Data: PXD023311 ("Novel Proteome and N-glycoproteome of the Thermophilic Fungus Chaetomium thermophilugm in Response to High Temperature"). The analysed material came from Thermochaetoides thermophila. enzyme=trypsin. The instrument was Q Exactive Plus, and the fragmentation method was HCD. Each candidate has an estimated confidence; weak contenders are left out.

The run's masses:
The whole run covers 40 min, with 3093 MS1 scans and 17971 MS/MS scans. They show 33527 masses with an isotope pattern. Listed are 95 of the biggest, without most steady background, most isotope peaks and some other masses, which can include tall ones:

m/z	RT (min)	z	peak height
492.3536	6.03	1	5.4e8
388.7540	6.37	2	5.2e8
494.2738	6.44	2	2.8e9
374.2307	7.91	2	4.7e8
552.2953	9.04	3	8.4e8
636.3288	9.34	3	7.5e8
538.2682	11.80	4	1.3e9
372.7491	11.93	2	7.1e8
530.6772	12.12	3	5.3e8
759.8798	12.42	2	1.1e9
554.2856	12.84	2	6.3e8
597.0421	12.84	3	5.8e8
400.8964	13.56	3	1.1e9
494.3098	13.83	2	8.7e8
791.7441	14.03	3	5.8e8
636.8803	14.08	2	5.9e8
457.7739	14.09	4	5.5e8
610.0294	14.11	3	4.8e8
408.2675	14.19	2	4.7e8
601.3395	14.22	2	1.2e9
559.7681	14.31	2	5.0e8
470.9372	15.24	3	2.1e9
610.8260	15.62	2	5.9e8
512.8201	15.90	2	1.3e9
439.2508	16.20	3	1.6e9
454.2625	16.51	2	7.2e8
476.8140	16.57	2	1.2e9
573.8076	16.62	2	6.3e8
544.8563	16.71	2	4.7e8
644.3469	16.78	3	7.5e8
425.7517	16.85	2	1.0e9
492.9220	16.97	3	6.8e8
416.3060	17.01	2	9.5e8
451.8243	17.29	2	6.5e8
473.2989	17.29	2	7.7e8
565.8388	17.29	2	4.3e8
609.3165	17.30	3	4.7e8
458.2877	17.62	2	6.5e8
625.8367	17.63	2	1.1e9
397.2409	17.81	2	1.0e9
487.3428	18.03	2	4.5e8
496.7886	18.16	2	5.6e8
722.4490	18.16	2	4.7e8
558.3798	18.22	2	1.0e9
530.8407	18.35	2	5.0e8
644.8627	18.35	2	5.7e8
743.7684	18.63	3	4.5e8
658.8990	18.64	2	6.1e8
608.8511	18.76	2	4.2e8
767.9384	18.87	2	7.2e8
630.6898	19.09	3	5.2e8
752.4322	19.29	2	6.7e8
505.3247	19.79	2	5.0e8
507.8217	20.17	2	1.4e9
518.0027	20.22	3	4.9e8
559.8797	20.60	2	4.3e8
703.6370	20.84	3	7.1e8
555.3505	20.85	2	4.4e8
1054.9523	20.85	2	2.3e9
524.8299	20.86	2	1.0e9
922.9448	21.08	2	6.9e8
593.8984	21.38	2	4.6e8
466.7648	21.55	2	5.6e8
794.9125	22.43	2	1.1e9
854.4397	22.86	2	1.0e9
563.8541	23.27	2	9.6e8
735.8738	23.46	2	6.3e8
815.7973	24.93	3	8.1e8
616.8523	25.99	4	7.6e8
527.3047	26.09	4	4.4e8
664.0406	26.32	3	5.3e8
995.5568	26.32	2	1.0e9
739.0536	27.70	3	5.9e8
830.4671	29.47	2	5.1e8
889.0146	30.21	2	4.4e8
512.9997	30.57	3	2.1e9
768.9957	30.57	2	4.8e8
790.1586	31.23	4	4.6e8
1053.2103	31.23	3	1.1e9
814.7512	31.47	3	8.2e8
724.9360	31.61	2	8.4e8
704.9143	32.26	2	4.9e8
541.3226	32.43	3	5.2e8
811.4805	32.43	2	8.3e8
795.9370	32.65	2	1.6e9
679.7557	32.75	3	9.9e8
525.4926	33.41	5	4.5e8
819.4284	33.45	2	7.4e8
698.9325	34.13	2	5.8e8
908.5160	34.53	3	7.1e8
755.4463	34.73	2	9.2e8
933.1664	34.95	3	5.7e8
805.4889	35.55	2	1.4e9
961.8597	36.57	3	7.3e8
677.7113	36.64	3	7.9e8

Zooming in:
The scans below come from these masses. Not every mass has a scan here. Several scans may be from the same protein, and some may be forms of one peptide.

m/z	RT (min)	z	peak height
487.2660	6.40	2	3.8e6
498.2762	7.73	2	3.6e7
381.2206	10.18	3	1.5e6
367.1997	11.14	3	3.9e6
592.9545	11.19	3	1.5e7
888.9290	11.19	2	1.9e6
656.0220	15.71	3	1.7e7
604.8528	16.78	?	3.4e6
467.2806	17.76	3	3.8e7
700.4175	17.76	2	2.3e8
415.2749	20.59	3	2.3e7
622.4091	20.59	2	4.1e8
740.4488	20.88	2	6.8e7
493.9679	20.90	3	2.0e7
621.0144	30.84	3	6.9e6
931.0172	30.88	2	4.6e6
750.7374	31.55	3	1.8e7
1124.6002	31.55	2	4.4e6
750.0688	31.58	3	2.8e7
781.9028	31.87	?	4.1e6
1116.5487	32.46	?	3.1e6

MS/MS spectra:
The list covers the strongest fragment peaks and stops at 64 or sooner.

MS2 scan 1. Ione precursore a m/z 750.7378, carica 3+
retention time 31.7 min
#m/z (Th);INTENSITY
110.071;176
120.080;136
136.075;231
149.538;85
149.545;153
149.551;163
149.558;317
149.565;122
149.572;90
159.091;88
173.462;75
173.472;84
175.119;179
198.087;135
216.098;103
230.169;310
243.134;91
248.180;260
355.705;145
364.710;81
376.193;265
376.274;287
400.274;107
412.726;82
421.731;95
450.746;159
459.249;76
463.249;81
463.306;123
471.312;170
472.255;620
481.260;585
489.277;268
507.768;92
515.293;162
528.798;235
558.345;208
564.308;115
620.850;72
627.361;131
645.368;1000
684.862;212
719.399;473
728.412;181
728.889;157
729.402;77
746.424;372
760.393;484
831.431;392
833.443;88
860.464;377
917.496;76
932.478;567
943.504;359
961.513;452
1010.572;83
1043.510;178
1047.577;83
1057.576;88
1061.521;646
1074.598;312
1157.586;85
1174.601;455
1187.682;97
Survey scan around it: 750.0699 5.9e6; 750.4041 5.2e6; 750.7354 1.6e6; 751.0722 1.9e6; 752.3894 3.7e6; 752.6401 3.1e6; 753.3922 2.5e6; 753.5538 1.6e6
Top candidate: [TMT6plex]-AVASSTNTLIETADGVLSNR as its M+2 isotope
Certainty: 99%
Fragment matches: 175.119: y1, 376.193: y3, 489.277: y4, 760.393: y7, 831.431: y8, 932.478: y9, 1061.521: y10, 1174.601: y11, 400.274: b2, 471.312: b3, 558.345: b4, 746.424: b6, 860.464: b7, 961.513: b8, 1074.598: b9, 1187.682: b10, 472.255: y4-17, 1043.510: y10-18, 1157.586: y11-17, 627.361: b5-18, 728.412: b6-18, 943.504: b8-18, 1057.576: b9-17, 198.087: internal-TN-18, 216.098: internal-TN, 243.134: internal-IE, 230.169: tag ion

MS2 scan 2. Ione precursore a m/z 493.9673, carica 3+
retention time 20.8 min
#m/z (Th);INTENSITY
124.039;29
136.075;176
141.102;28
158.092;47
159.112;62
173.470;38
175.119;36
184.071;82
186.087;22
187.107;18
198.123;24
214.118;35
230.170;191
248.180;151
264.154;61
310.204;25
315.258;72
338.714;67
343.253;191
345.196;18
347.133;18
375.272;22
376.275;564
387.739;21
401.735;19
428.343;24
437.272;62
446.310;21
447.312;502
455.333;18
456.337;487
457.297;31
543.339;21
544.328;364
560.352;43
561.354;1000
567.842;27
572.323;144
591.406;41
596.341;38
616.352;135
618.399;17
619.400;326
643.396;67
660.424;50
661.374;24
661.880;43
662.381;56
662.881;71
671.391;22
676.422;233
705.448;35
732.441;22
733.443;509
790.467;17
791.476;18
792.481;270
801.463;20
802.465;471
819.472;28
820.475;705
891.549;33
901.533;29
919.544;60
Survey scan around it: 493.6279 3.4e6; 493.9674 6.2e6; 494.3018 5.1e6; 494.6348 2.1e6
Top candidate: [TMT6plex]-ILYGGSVNAK[TMT6plex]
Certainty: 99%
Fragment matches: 376.275: y1, 447.312: y2, 561.354: y3, 660.424: y4, 343.253: b1, 456.337: b2, 619.400: b3, 676.422: b4, 733.443: b5, 820.475: b6, 919.544: b7, 544.328: y3-17, 643.396: y4-17, 802.465: b6-18, 901.533: b7-18, 315.258: a1, 428.343: a2, 591.406: a3, 705.448: a5, 792.481: a6, 891.549: a7, 158.092: internal-NA-28, 159.112: internal-SV-28, 186.087: internal-NA, 187.107: internal-SV, 214.118: internal-VN, 136.075: imm. Y, 230.170: tag ion

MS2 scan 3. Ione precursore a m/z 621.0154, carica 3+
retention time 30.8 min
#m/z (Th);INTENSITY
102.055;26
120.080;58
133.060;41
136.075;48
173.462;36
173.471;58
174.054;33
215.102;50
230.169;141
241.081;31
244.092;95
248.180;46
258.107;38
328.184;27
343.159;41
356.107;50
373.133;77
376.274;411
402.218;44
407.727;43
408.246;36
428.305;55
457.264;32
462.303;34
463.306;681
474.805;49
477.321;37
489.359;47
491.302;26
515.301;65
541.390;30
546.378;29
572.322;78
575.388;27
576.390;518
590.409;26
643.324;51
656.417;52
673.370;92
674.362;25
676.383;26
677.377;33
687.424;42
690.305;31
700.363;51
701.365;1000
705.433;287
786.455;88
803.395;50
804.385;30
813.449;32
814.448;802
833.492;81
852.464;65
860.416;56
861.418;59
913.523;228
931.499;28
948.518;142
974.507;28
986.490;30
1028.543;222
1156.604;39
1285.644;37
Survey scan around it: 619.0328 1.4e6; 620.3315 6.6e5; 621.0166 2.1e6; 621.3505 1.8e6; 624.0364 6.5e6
Top candidate: [TMT6plex]-GDLGEIVDQELSK[TMT6plex]
Certainty: 99%
Fragment matches: 376.274: y1, 463.306: y2, 576.390: y3, 705.433: y4, 833.492: y5, 948.518: y6, 402.218: b2, 515.301: b3, 572.322: b4, 701.365: b5, 814.448: b6, 913.523: b7, 1028.543: b8, 1156.604: b9, 1285.644: b10, 687.424: y4-18, 408.246: y5-18^2, 931.499: y6-17, 673.370: a5, 786.455: a6, 215.102: internal-VD, 244.092: internal-DQ, 258.107: internal-QE, 328.184: internal-IVD, 343.159: internal-VDQ, 373.133: internal-DQE, 102.055: imm. E, 230.169: tag ion

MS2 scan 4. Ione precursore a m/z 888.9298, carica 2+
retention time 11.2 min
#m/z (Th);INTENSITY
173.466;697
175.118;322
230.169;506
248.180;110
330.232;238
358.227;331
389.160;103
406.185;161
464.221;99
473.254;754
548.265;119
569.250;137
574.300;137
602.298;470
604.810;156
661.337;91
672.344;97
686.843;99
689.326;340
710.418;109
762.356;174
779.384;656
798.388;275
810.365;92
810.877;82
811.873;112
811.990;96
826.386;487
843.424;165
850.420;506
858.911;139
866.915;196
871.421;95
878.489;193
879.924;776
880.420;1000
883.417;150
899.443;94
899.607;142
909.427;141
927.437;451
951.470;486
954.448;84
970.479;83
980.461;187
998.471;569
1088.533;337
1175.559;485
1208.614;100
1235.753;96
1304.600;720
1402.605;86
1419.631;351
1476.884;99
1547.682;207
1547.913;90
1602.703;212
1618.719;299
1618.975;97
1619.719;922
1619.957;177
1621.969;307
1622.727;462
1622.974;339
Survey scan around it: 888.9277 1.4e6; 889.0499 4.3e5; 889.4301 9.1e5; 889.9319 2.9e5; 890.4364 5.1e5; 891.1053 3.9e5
Top candidate: [TMT6plex]-QDESHTAPLYC[Carbamidomethyl]AR
Certainty: 99%
Fragment matches: 175.118: y1, 406.185: y3, 569.250: y4, 779.384: y6, 850.420: y7, 951.470: y8, 1088.533: y9, 1175.559: y10, 1304.600: y11, 1419.631: y12, 358.227: b1, 473.254: b2, 602.298: b3, 689.326: b4, 826.386: b5, 927.437: b6, 464.221: b6^2, 998.471: b7, 548.265: b8^2, 1208.614: b9, 604.810: b9^2, 389.160: y3-17, 762.356: y6-17, 1402.605: y12-17, 909.427: b6-18, 980.461: b7-18, 330.232: a1, 574.300: a3, 661.337: a4, 798.388: a5, 899.443: a6, 970.479: a7, 879.924: prec-18^2, 880.420: prec-17^2, 230.169: tag ion

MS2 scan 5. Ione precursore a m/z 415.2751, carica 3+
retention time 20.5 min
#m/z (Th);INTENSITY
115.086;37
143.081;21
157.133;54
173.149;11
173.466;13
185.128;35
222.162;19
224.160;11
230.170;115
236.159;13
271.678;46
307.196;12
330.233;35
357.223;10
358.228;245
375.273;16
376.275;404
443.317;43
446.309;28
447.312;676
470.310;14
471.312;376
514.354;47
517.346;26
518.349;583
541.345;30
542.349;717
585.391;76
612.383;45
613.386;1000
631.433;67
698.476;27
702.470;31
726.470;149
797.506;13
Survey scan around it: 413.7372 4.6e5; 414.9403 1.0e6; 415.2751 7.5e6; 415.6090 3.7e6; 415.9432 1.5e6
Top candidate: [TMT6plex]-QLAALAAK[TMT6plex]
Certainty: 99%
Fragment matches: 376.275: y1, 447.312: y2, 224.160: y2^2, 518.349: y3, 631.433: y4, 702.470: y5, 358.228: b1, 471.312: b2, 542.349: b3, 613.386: b4, 726.470: b5, 797.506: b6, 330.233: a1, 443.317: a2, 514.354: a3, 585.391: a4, 698.476: a5, 115.086: internal-AA-28, 143.081: internal-AA, 157.133: internal-LA-28, 185.128: internal-LA, 230.170: tag ion

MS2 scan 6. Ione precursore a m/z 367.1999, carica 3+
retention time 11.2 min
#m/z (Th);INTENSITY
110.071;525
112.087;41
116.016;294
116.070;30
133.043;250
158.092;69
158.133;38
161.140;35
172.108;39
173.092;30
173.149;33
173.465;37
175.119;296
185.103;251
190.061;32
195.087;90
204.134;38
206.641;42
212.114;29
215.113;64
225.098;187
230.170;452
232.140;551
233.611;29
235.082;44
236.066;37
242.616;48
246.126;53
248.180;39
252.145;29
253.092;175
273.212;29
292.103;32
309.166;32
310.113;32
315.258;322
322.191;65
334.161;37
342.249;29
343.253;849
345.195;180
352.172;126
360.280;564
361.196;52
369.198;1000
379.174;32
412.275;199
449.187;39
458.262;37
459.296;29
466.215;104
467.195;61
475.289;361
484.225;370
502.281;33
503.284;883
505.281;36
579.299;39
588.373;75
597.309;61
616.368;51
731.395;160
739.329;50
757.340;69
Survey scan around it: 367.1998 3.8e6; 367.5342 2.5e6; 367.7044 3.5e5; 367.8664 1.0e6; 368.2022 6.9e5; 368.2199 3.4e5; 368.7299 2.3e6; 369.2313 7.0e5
Top candidate: [TMT6plex]-LC[Carbamidomethyl]IDHGR
Certainty: 99%
Fragment matches: 175.119: y1, 232.140: y2, 369.198: y3, 185.103: y3^2, 484.225: y4, 242.616: y4^2, 597.309: y5, 757.340: y6, 379.174: y6^2, 343.253: b1, 503.284: b2, 616.368: b3, 731.395: b4, 158.092: y1-17, 215.113: y2-17, 352.172: y3-17, 466.215: y4-18, 467.195: y4-17, 233.611: y4-18^2, 579.299: y5-18, 739.329: y6-18, 315.258: a1, 475.289: a2, 588.373: a3, 361.196: prec-18^3, 195.087: internal-HG, 225.098: internal-DH-28, 253.092: internal-DH, 310.113: internal-DHG, 110.071: imm. H, 112.087: imm. R-17, 133.043: imm. C(cam), 230.170: tag ion

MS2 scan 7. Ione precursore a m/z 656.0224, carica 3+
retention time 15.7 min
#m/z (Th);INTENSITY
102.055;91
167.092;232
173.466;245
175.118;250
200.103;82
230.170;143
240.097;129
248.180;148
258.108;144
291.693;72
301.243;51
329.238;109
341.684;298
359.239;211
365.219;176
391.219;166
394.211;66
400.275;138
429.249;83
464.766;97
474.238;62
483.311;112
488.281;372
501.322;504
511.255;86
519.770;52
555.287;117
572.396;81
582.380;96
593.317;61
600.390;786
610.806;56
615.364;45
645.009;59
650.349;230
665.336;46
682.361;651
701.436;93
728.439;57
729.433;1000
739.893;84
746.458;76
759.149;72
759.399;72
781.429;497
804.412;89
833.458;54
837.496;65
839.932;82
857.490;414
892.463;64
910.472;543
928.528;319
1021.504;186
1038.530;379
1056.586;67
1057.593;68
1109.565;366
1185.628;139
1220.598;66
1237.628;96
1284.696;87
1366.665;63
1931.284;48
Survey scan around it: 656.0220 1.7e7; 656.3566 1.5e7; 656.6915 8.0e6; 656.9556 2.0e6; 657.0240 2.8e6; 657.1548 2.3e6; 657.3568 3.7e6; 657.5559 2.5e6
Top candidate: [TMT6plex]-VATVEQAQEVH[Carbamidomethyl]EAIR
Certainty: 90%
Fragment matches: 175.118: y1, 359.239: y3, 488.281: y4, 682.361: y5, 341.684: y5^2, 781.429: y6, 391.219: y6^2, 910.472: y7, 1038.530: y8, 519.770: y8^2, 1109.565: y9, 555.287: y9^2, 1237.628: y10, 1366.665: y11, 329.238: b1, 400.275: b2, 501.322: b3, 600.390: b4, 729.433: b5, 857.490: b6, 928.528: b7, 1056.586: b8, 1185.628: b9, 1284.696: b10, 739.893: b11^2, 804.412: b12^2, 839.932: b13^2, 665.336: y5-17, 892.463: y7-18, 1021.504: y8-17, 511.255: y8-17^2, 1220.598: y10-17, 610.806: y10-17^2, 483.311: b3-18, 582.380: b4-18, 301.243: a1, 572.396: a4, 701.436: a5, 650.349: prec-17^3, 200.103: internal-QA, 240.097: internal-EQ-18, 258.108: internal-EQ, 102.055: imm. E, 230.170: tag ion, 1057.593: b8 iso1

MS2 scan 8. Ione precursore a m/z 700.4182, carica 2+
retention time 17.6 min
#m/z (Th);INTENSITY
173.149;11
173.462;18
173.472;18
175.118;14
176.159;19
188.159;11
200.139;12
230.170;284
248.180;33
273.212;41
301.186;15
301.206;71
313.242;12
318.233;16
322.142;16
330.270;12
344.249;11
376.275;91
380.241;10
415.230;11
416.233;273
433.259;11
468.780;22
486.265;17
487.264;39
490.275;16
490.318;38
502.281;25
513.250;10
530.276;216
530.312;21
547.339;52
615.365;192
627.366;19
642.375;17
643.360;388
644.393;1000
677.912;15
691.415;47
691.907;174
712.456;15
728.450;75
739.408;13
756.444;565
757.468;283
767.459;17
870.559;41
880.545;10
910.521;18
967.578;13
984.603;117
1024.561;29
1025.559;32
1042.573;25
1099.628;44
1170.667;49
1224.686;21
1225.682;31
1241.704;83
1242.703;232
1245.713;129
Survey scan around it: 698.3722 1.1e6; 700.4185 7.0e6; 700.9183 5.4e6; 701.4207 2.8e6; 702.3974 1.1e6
Top candidate: [TMT6plex]-ADNILPGNK[TMT6plex]
Certainty: 99%
Fragment matches: 376.275: y1, 490.318: y2, 547.339: y3, 644.393: y4, 757.468: y5, 870.559: y6, 984.603: y7, 1099.628: y8, 301.206: b1, 416.233: b2, 530.276: b3, 643.360: b4, 756.444: b5, 910.521: b7, 1024.561: b8, 530.312: y3-17, 627.366: y4-17, 967.578: y7-17, 513.250: b3-17, 273.212: a1, 502.281: a3, 615.365: a4, 728.450: a5, 691.415: prec-18^2, 691.907: prec-17^2, 230.170: tag ion, 1025.559: b8 iso1

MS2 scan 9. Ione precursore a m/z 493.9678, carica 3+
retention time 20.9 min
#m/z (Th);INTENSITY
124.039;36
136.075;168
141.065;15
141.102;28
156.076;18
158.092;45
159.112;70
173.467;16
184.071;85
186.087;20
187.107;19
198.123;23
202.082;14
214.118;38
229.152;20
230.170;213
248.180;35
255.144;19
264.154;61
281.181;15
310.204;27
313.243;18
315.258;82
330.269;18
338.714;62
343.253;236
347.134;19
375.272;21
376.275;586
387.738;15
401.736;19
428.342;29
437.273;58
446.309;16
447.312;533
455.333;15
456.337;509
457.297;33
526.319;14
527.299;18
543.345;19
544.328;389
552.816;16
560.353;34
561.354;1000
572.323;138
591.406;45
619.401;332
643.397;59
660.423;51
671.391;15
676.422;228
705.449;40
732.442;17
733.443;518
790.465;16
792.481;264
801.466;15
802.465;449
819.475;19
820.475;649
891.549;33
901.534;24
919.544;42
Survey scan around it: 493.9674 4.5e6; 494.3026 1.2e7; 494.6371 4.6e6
The same precursor as scan 2 and at about the same time. Recurring here: scan 2's b4, b5, b6, b7, y1, y2, y3 and y4.
Top candidate: [TMT6plex]-ILYGGSVNAK[TMT6plex]
Certainty: 99%
Fragment matches: 376.275: y1, 447.312: y2, 561.354: y3, 281.181: y3^2, 660.423: y4, 343.253: b1, 456.337: b2, 619.401: b3, 676.422: b4, 733.443: b5, 820.475: b6, 919.544: b7, 543.345: y3-18, 544.328: y3-17, 643.397: y4-17, 802.465: b6-18, 901.534: b7-18, 315.258: a1, 428.342: a2, 591.406: a3, 705.449: a5, 792.481: a6, 891.549: a7, 158.092: internal-NA-28, 159.112: internal-SV-28, 184.071: internal-GGS-18, 186.087: internal-NA, 187.107: internal-SV, 202.082: internal-GGS, 214.118: internal-VN, 136.075: imm. Y, 230.170: tag ion

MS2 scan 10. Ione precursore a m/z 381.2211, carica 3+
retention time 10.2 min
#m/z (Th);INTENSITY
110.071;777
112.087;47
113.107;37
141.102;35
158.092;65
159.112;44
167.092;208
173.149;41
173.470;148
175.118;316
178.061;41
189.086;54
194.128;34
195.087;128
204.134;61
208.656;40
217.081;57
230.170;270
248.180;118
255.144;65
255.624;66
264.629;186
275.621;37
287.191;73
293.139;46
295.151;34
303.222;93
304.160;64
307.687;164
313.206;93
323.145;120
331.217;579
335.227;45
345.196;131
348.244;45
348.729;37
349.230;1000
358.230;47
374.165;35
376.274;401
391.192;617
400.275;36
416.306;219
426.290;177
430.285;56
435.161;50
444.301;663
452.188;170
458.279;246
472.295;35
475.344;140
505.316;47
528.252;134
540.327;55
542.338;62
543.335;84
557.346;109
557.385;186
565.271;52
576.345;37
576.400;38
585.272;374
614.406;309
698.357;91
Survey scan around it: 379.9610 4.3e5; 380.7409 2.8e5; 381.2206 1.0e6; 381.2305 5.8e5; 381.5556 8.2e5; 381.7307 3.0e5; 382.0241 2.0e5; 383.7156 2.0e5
Top candidate: [TMT6plex]-TILGHSER
Certainty: 99%
Fragment matches: 175.118: y1, 304.160: y2, 391.192: y3, 528.252: y4, 264.629: y4^2, 585.272: y5, 293.139: y5^2, 698.357: y6, 331.217: b1, 444.301: b2, 557.385: b3, 614.406: b4, 158.092: y1-17, 374.165: y3-17, 255.624: y4-18^2, 426.290: b2-18, 303.222: a1, 416.306: a2, 167.092: internal-GH-28, 189.086: internal-SE-28, 195.087: internal-GH, 217.081: internal-SE, 110.071: imm. H, 112.087: imm. R-17, 230.170: tag ion

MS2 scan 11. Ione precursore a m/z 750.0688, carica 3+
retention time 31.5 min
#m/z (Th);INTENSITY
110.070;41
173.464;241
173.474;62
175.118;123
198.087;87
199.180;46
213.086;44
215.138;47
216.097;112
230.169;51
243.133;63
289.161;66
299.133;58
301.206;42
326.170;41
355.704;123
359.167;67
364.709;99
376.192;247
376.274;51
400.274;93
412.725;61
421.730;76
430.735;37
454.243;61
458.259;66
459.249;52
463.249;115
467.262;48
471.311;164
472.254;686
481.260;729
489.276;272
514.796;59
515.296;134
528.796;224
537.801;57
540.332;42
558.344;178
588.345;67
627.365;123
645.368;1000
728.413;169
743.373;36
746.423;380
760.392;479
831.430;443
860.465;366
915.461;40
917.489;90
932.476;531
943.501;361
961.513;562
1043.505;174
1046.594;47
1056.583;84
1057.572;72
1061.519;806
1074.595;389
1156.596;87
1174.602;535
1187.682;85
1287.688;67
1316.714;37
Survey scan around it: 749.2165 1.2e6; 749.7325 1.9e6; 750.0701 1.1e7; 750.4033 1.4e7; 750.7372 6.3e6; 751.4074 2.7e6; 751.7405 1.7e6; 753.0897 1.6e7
Top candidate: [TMT6plex]-AVASSTNTLIETADGVLSNR
Certainty: 98%
Fragment matches: 175.118: y1, 289.161: y2, 376.192: y3, 489.276: y4, 588.345: y5, 760.392: y7, 831.430: y8, 932.476: y9, 1061.519: y10, 1174.602: y11, 1287.688: y12, 301.206: b1, 400.274: b2, 471.311: b3, 558.344: b4, 746.423: b6, 860.465: b7, 961.513: b8, 1074.595: b9, 1187.682: b10, 1316.714: b11, 359.167: y3-17, 472.254: y4-17, 743.373: y7-17, 1043.505: y10-18, 1156.596: y11-18, 540.332: b4-18, 627.365: b5-18, 728.413: b6-18, 943.501: b8-18, 1056.583: b9-18, 1057.572: b9-17, 1046.594: a9, 198.087: internal-TN-18, 215.138: internal-TL, 216.097: internal-TN, 243.133: internal-IE, 230.169: tag ion

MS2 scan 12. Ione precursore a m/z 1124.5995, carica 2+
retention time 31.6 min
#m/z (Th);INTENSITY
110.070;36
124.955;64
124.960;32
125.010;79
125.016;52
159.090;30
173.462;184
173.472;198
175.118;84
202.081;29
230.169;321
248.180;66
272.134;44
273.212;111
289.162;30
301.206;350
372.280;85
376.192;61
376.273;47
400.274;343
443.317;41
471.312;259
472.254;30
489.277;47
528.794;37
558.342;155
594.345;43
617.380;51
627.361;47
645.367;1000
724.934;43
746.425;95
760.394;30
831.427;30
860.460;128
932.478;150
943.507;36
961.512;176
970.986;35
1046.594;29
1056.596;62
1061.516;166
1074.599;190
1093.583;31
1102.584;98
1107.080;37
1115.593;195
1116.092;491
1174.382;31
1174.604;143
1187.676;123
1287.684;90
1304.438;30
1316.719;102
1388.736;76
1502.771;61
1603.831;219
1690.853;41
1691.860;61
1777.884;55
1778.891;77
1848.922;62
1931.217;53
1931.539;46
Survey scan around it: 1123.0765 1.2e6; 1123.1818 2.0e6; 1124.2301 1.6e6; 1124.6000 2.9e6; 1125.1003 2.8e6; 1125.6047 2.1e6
The same neutral mass as scan 11, at another charge and at about the same time. Recurring here: that scan's y3, y4, y7, y8, y9, y10, y11 and y12.
Top candidate: [TMT6plex]-AVASSTNTLIETADGVLSNR
Certainty: 99%
Fragment matches: 175.118: y1, 289.162: y2, 376.192: y3, 489.277: y4, 760.394: y7, 831.427: y8, 932.478: y9, 1061.516: y10, 1174.604: y11, 1287.684: y12, 1388.736: y13, 1502.771: y14, 1690.853: y16, 1777.884: y17, 1848.922: y18, 301.206: b1, 400.274: b2, 471.312: b3, 558.342: b4, 645.367: b5, 746.425: b6, 860.460: b7, 961.512: b8, 1074.599: b9, 1187.676: b10, 1316.719: b11, 1603.831: b14, 272.134: y2-17, 472.254: y4-17, 627.361: b5-18, 943.507: b8-18, 1056.596: b9-18, 273.212: a1, 372.280: a2, 443.317: a3, 617.380: a5, 1046.594: a9, 1115.593: prec-18^2, 1116.092: prec-17^2, 202.081: internal-SN, 230.169: tag ion, 1691.860: y16 iso1, 1778.891: y17 iso1

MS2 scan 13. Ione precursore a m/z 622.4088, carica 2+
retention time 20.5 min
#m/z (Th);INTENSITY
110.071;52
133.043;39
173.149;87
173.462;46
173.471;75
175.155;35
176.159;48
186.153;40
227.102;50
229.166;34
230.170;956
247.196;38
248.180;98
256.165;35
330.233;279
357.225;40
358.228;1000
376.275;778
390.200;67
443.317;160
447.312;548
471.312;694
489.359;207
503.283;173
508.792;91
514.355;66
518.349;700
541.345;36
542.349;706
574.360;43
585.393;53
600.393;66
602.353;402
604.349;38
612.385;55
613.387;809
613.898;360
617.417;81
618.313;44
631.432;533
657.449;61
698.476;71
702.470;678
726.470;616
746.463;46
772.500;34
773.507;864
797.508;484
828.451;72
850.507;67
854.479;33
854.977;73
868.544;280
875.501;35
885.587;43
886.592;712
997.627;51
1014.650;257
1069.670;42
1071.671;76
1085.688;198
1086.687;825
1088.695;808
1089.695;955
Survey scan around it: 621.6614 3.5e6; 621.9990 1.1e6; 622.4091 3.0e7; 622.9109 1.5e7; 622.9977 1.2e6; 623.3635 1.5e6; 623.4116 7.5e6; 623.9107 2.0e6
Same neutral mass as scan 5, in a different charge state and at about the same time. The peaks in common include scan 5's b4, b5, b6, y1, y2, y3, y4 and y5.
Top candidate: [TMT6plex]-QLAALAAK[TMT6plex]
Certainty: 99%
Fragment matches: 376.275: y1, 447.312: y2, 518.349: y3, 631.432: y4, 702.470: y5, 773.507: y6, 886.592: y7, 358.228: b1, 471.312: b2, 542.349: b3, 613.387: b4, 726.470: b5, 797.508: b6, 868.544: b7, 330.233: a1, 443.317: a2, 514.355: a3, 585.393: a4, 698.476: a5, 613.898: prec-17^2, 256.165: internal-LAA, 230.170: tag ion

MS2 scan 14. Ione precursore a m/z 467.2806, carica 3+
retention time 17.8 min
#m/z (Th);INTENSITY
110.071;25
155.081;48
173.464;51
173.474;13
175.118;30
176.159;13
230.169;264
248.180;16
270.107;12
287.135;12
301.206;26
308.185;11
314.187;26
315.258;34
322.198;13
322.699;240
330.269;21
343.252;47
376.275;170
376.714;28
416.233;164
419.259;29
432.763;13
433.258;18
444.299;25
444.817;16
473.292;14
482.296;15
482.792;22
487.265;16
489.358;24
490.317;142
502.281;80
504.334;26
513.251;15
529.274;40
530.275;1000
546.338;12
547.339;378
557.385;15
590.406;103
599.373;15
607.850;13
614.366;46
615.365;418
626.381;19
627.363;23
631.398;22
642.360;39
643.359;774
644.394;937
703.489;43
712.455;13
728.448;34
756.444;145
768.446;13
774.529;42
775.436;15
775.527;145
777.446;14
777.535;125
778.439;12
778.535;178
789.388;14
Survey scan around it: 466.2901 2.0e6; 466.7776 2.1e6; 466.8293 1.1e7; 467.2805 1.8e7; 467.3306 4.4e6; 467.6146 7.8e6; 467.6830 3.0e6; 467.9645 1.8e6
The same neutral mass as scan 8, in a different charge state and at about the same time. Shared peaks include scan 8's b2, b3, b4, b5, y1, y2, y3 and y4.
Top candidate: [TMT6plex]-ADNILPGNK[TMT6plex]
Certainty: 99%
Fragment matches: 376.275: y1, 490.317: y2, 547.339: y3, 644.394: y4, 322.699: y4^2, 301.206: b1, 416.233: b2, 530.275: b3, 643.359: b4, 756.444: b5, 473.292: y2-17, 626.381: y4-18, 627.363: y4-17, 314.187: y4-17^2, 513.251: b3-17, 502.281: a3, 615.365: a4, 728.448: a5, 155.081: internal-PG, 230.169: tag ion

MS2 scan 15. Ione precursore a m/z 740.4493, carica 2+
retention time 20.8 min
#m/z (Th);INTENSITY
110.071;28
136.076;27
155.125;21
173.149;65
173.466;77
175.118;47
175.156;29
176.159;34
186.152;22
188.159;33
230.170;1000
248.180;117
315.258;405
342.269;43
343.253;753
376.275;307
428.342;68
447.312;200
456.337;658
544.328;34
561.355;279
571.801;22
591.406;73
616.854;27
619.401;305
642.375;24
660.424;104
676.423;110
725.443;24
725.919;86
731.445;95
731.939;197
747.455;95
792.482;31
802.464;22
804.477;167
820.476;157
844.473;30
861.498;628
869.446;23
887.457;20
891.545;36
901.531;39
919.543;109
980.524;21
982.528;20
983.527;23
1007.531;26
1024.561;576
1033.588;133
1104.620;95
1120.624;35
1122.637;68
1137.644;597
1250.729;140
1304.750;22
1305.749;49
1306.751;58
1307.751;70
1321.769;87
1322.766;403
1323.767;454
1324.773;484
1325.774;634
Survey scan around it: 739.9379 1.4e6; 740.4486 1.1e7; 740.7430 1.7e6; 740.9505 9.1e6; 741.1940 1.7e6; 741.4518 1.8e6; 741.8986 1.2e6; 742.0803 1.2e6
Same neutral mass as scan 9, at another charge and at about the same time. Recurring here: scan 9's b3, b4, b6, b7, y1, y2, y3 and y4.
Top candidate: [TMT6plex]-ILYGGSVNAK[TMT6plex]
Certainty: 99%
Fragment matches: 376.275: y1, 447.312: y2, 561.355: y3, 660.424: y4, 747.455: y5, 804.477: y6, 861.498: y7, 1024.561: y8, 1137.644: y9, 343.253: b1, 456.337: b2, 619.401: b3, 676.423: b4, 820.476: b6, 919.543: b7, 1033.588: b8, 1104.620: b9, 544.328: y3-17, 844.473: y7-17, 1007.531: y8-17, 1120.624: y9-17, 802.464: b6-18, 901.531: b7-18, 315.258: a1, 428.342: a2, 591.406: a3, 792.482: a6, 891.545: a7, 731.445: prec-18^2, 731.939: prec-17^2, 136.076: imm. Y, 230.170: tag ion

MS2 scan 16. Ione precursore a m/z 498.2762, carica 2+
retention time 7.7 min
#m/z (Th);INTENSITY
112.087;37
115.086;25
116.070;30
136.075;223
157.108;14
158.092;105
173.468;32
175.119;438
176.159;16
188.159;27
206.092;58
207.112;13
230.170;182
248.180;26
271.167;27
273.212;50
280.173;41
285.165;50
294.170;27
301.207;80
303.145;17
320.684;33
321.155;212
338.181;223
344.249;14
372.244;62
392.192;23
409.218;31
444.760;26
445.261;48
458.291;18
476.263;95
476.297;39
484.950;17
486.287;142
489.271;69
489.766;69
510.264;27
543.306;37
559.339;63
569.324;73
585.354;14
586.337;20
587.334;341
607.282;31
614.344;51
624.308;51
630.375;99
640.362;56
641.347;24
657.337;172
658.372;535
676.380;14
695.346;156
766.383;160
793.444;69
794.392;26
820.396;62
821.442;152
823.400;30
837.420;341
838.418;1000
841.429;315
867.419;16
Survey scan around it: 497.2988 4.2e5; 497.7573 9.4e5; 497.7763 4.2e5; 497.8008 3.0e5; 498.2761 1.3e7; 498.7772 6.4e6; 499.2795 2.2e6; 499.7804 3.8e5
Top candidate: [TMT6plex]-AANTAYR
Certainty: 99%
Fragment matches: 175.119: y1, 338.181: y2, 409.218: y3, 510.264: y4, 624.308: y5, 695.346: y6, 301.207: b1, 372.244: b2, 486.287: b3, 587.334: b4, 658.372: b5, 157.108: y1-18, 158.092: y1-17, 321.155: y2-17, 392.192: y3-17, 607.282: y5-17, 569.324: b4-18, 640.362: b5-18, 641.347: b5-17, 273.212: a1, 344.249: a2, 458.291: a3, 559.339: a4, 630.375: a5, 489.271: prec-18^2, 489.766: prec-17^2, 112.087: imm. R-17, 136.075: imm. Y, 230.170: tag ion

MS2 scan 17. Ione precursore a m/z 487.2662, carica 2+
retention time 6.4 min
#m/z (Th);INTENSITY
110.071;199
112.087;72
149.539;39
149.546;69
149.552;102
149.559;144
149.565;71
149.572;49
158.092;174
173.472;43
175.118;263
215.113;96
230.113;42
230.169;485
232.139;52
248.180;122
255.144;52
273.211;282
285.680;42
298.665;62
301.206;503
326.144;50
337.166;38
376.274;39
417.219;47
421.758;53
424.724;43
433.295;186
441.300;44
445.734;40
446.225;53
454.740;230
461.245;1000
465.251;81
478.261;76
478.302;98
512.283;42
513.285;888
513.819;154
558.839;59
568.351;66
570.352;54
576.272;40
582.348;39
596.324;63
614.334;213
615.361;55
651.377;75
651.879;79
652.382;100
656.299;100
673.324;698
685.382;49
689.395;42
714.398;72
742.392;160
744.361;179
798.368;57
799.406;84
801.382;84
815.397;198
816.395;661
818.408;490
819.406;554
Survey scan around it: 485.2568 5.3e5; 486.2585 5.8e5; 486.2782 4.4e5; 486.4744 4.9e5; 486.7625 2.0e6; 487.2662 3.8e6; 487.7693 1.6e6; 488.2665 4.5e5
Top candidate: [TMT6plex]-APDTQGR
Certainty: 99%
Fragment matches: 175.118: y1, 232.139: y2, 461.245: y4, 576.272: y5, 673.324: y6, 337.166: y6^2, 301.206: b1, 513.285: b3, 614.334: b4, 742.392: b5, 799.406: b6, 158.092: y1-17, 215.113: y2-17, 656.299: y6-17, 596.324: b4-18, 273.211: a1, 714.398: a5, 478.261: prec-18^2, 230.113: internal-TQ, 112.087: imm. R-17, 230.169: tag ion

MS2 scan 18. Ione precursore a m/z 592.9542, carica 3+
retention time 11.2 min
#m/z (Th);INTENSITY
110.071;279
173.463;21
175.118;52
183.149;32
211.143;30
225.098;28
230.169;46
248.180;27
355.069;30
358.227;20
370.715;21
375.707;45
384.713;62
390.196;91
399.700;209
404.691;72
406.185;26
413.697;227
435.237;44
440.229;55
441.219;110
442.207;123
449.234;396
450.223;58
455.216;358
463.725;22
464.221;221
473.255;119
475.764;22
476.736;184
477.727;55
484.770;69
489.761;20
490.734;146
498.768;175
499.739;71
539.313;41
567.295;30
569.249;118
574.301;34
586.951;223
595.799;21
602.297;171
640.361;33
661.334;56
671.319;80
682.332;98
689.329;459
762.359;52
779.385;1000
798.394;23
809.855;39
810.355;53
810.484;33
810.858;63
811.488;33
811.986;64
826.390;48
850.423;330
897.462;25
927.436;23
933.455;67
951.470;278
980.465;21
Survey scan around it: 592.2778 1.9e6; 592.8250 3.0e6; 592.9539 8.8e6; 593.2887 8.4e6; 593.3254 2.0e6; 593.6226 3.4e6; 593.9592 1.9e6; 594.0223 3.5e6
The same neutral mass as scan 4, in a different charge state and at about the same time. Shared peaks include that scan's b6, b6^2, y1, y3, y4, y6, y7 and y8.
Top candidate: [TMT6plex]-QDESHTAPLYC[Carbamidomethyl]AR
Certainty: 99%
Fragment matches: 175.118: y1, 406.185: y3, 569.249: y4, 682.332: y5, 779.385: y6, 390.196: y6^2, 850.423: y7, 951.470: y8, 358.227: b1, 473.255: b2, 602.297: b3, 689.329: b4, 826.390: b5, 413.697: b5^2, 927.436: b6, 464.221: b6^2, 499.739: b7^2, 762.359: y6-17, 933.455: y8-18, 671.319: b4-18, 404.691: b5-18^2, 455.216: b6-18^2, 980.465: b7-18, 490.734: b7-18^2, 595.799: b9-18^2, 574.301: a3, 661.334: a4, 798.394: a5, 586.951: prec-18^3, 183.149: internal-PL-28, 211.143: internal-PL, 225.098: internal-SH, 110.071: imm. H, 230.169: tag ion

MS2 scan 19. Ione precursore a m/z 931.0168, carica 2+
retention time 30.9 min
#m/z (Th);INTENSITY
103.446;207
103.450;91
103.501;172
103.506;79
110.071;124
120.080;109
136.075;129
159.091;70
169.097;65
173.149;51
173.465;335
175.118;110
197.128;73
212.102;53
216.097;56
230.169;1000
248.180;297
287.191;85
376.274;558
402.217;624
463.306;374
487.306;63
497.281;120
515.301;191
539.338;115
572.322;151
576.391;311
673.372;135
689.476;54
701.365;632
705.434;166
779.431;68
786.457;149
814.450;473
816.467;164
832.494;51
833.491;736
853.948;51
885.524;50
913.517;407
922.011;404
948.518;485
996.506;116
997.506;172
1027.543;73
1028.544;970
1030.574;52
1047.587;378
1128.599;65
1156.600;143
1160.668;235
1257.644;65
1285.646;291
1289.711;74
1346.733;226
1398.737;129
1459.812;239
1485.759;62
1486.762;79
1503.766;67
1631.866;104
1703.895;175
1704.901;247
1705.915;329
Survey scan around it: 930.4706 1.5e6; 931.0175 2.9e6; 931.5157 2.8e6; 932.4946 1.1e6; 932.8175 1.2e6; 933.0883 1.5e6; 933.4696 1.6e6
Same neutral mass as scan 3, in a different charge state and at about the same time. The peaks in common include that scan's b9, b10, y1, y2, y3, y4, y5 and y6.
Top candidate: [TMT6plex]-GDLGEIVDQELSK[TMT6plex]
Certainty: 99%
Fragment matches: 376.274: y1, 463.306: y2, 576.391: y3, 705.434: y4, 833.491: y5, 948.518: y6, 1047.587: y7, 1160.668: y8, 1289.711: y9, 1346.733: y10, 1459.812: y11, 287.191: b1, 402.217: b2, 515.301: b3, 572.322: b4, 701.365: b5, 814.450: b6, 913.517: b7, 1028.544: b8, 1156.600: b9, 1285.646: b10, 1398.737: b11, 1485.759: b12, 816.467: y5-17, 487.306: a3, 673.372: a5, 786.457: a6, 885.524: a7, 1257.644: a10, 922.011: prec-18^2, 230.169: tag ion, 1486.762: b12 iso1

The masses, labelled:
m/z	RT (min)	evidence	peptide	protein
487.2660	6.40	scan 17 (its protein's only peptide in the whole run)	[TMT6plex]-APDTQGR	V-SNARE coiled-coil homology domain-containing protein (G0S1U0) (rests on one peptide)
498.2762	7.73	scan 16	[TMT6plex]-AANTAYR	Uncharacterized protein (G0S7T3)
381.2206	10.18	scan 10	[TMT6plex]-TILGHSER	Triosephosphate isomerase (G0S613)
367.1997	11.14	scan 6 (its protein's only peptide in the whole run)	[TMT6plex]-LC[Carbamidomethyl]IDHGR	Protein kinase domain-containing protein (G0S0Y9) (rests on one peptide)
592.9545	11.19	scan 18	[TMT6plex]-QDESHTAPLYC[Carbamidomethyl]AR	Uncharacterized protein (G0S7T3)
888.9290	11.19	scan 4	[TMT6plex]-QDESHTAPLYC[Carbamidomethyl]AR	Uncharacterized protein (G0S7T3)
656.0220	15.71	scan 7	[TMT6plex]-VATVEQAQEVH[Carbamidomethyl]EAIR	Triosephosphate isomerase (G0S613)
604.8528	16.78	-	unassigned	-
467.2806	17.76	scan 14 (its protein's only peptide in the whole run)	[TMT6plex]-ADNILPGNK[TMT6plex]	inositol-3-phosphate synthase (G0SDP4) (rests on one peptide)
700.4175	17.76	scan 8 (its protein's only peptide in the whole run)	[TMT6plex]-ADNILPGNK[TMT6plex]	inositol-3-phosphate synthase (G0SDP4) (rests on one peptide)
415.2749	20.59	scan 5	[TMT6plex]-QLAALAAK[TMT6plex]	Triosephosphate isomerase (G0S613)
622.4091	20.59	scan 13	[TMT6plex]-QLAALAAK[TMT6plex]	Triosephosphate isomerase (G0S613)
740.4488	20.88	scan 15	[TMT6plex]-ILYGGSVNAK[TMT6plex]	Triosephosphate isomerase (G0S613)
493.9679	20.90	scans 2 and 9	[TMT6plex]-ILYGGSVNAK[TMT6plex]	Triosephosphate isomerase (G0S613)
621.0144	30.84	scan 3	[TMT6plex]-GDLGEIVDQELSK[TMT6plex]	Uncharacterized protein (G0S106)
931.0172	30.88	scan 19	[TMT6plex]-GDLGEIVDQELSK[TMT6plex]	Uncharacterized protein (G0S106)
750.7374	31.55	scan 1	[TMT6plex]-AVASSTNTLIETADGVLSNR as its M+2 isotope	Uncharacterized protein (G0S106)
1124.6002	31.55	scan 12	[TMT6plex]-AVASSTNTLIETADGVLSNR	Uncharacterized protein (G0S106)
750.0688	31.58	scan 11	[TMT6plex]-AVASSTNTLIETADGVLSNR	Uncharacterized protein (G0S106)
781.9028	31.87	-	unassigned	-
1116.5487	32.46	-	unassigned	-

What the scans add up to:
- Scans 1, 3, 11, 12 and 19: 2 peptides of Uncharacterized protein (CTHT_0011900, G0S106, Chaetomium thermophilum). These scans cover residues 814-826 and 915-934 of its 1050 residues.
- Scans 2, 5, 7, 9, 10, 13 and 15: 4 peptides of Triosephosphate isomerase (CTHT_0025650, G0S613, Chaetomium thermophilum). These scans cover residues 91-98, 146-153, 177-191 and 208-217 of its 250 residues.
- Scans 4, 16 and 18: 2 peptides of Uncharacterized protein (CTHT_0028730, G0S7T3, Chaetomium thermophilum). These scans cover residues 173-185 and 198-204 of its 329 residues.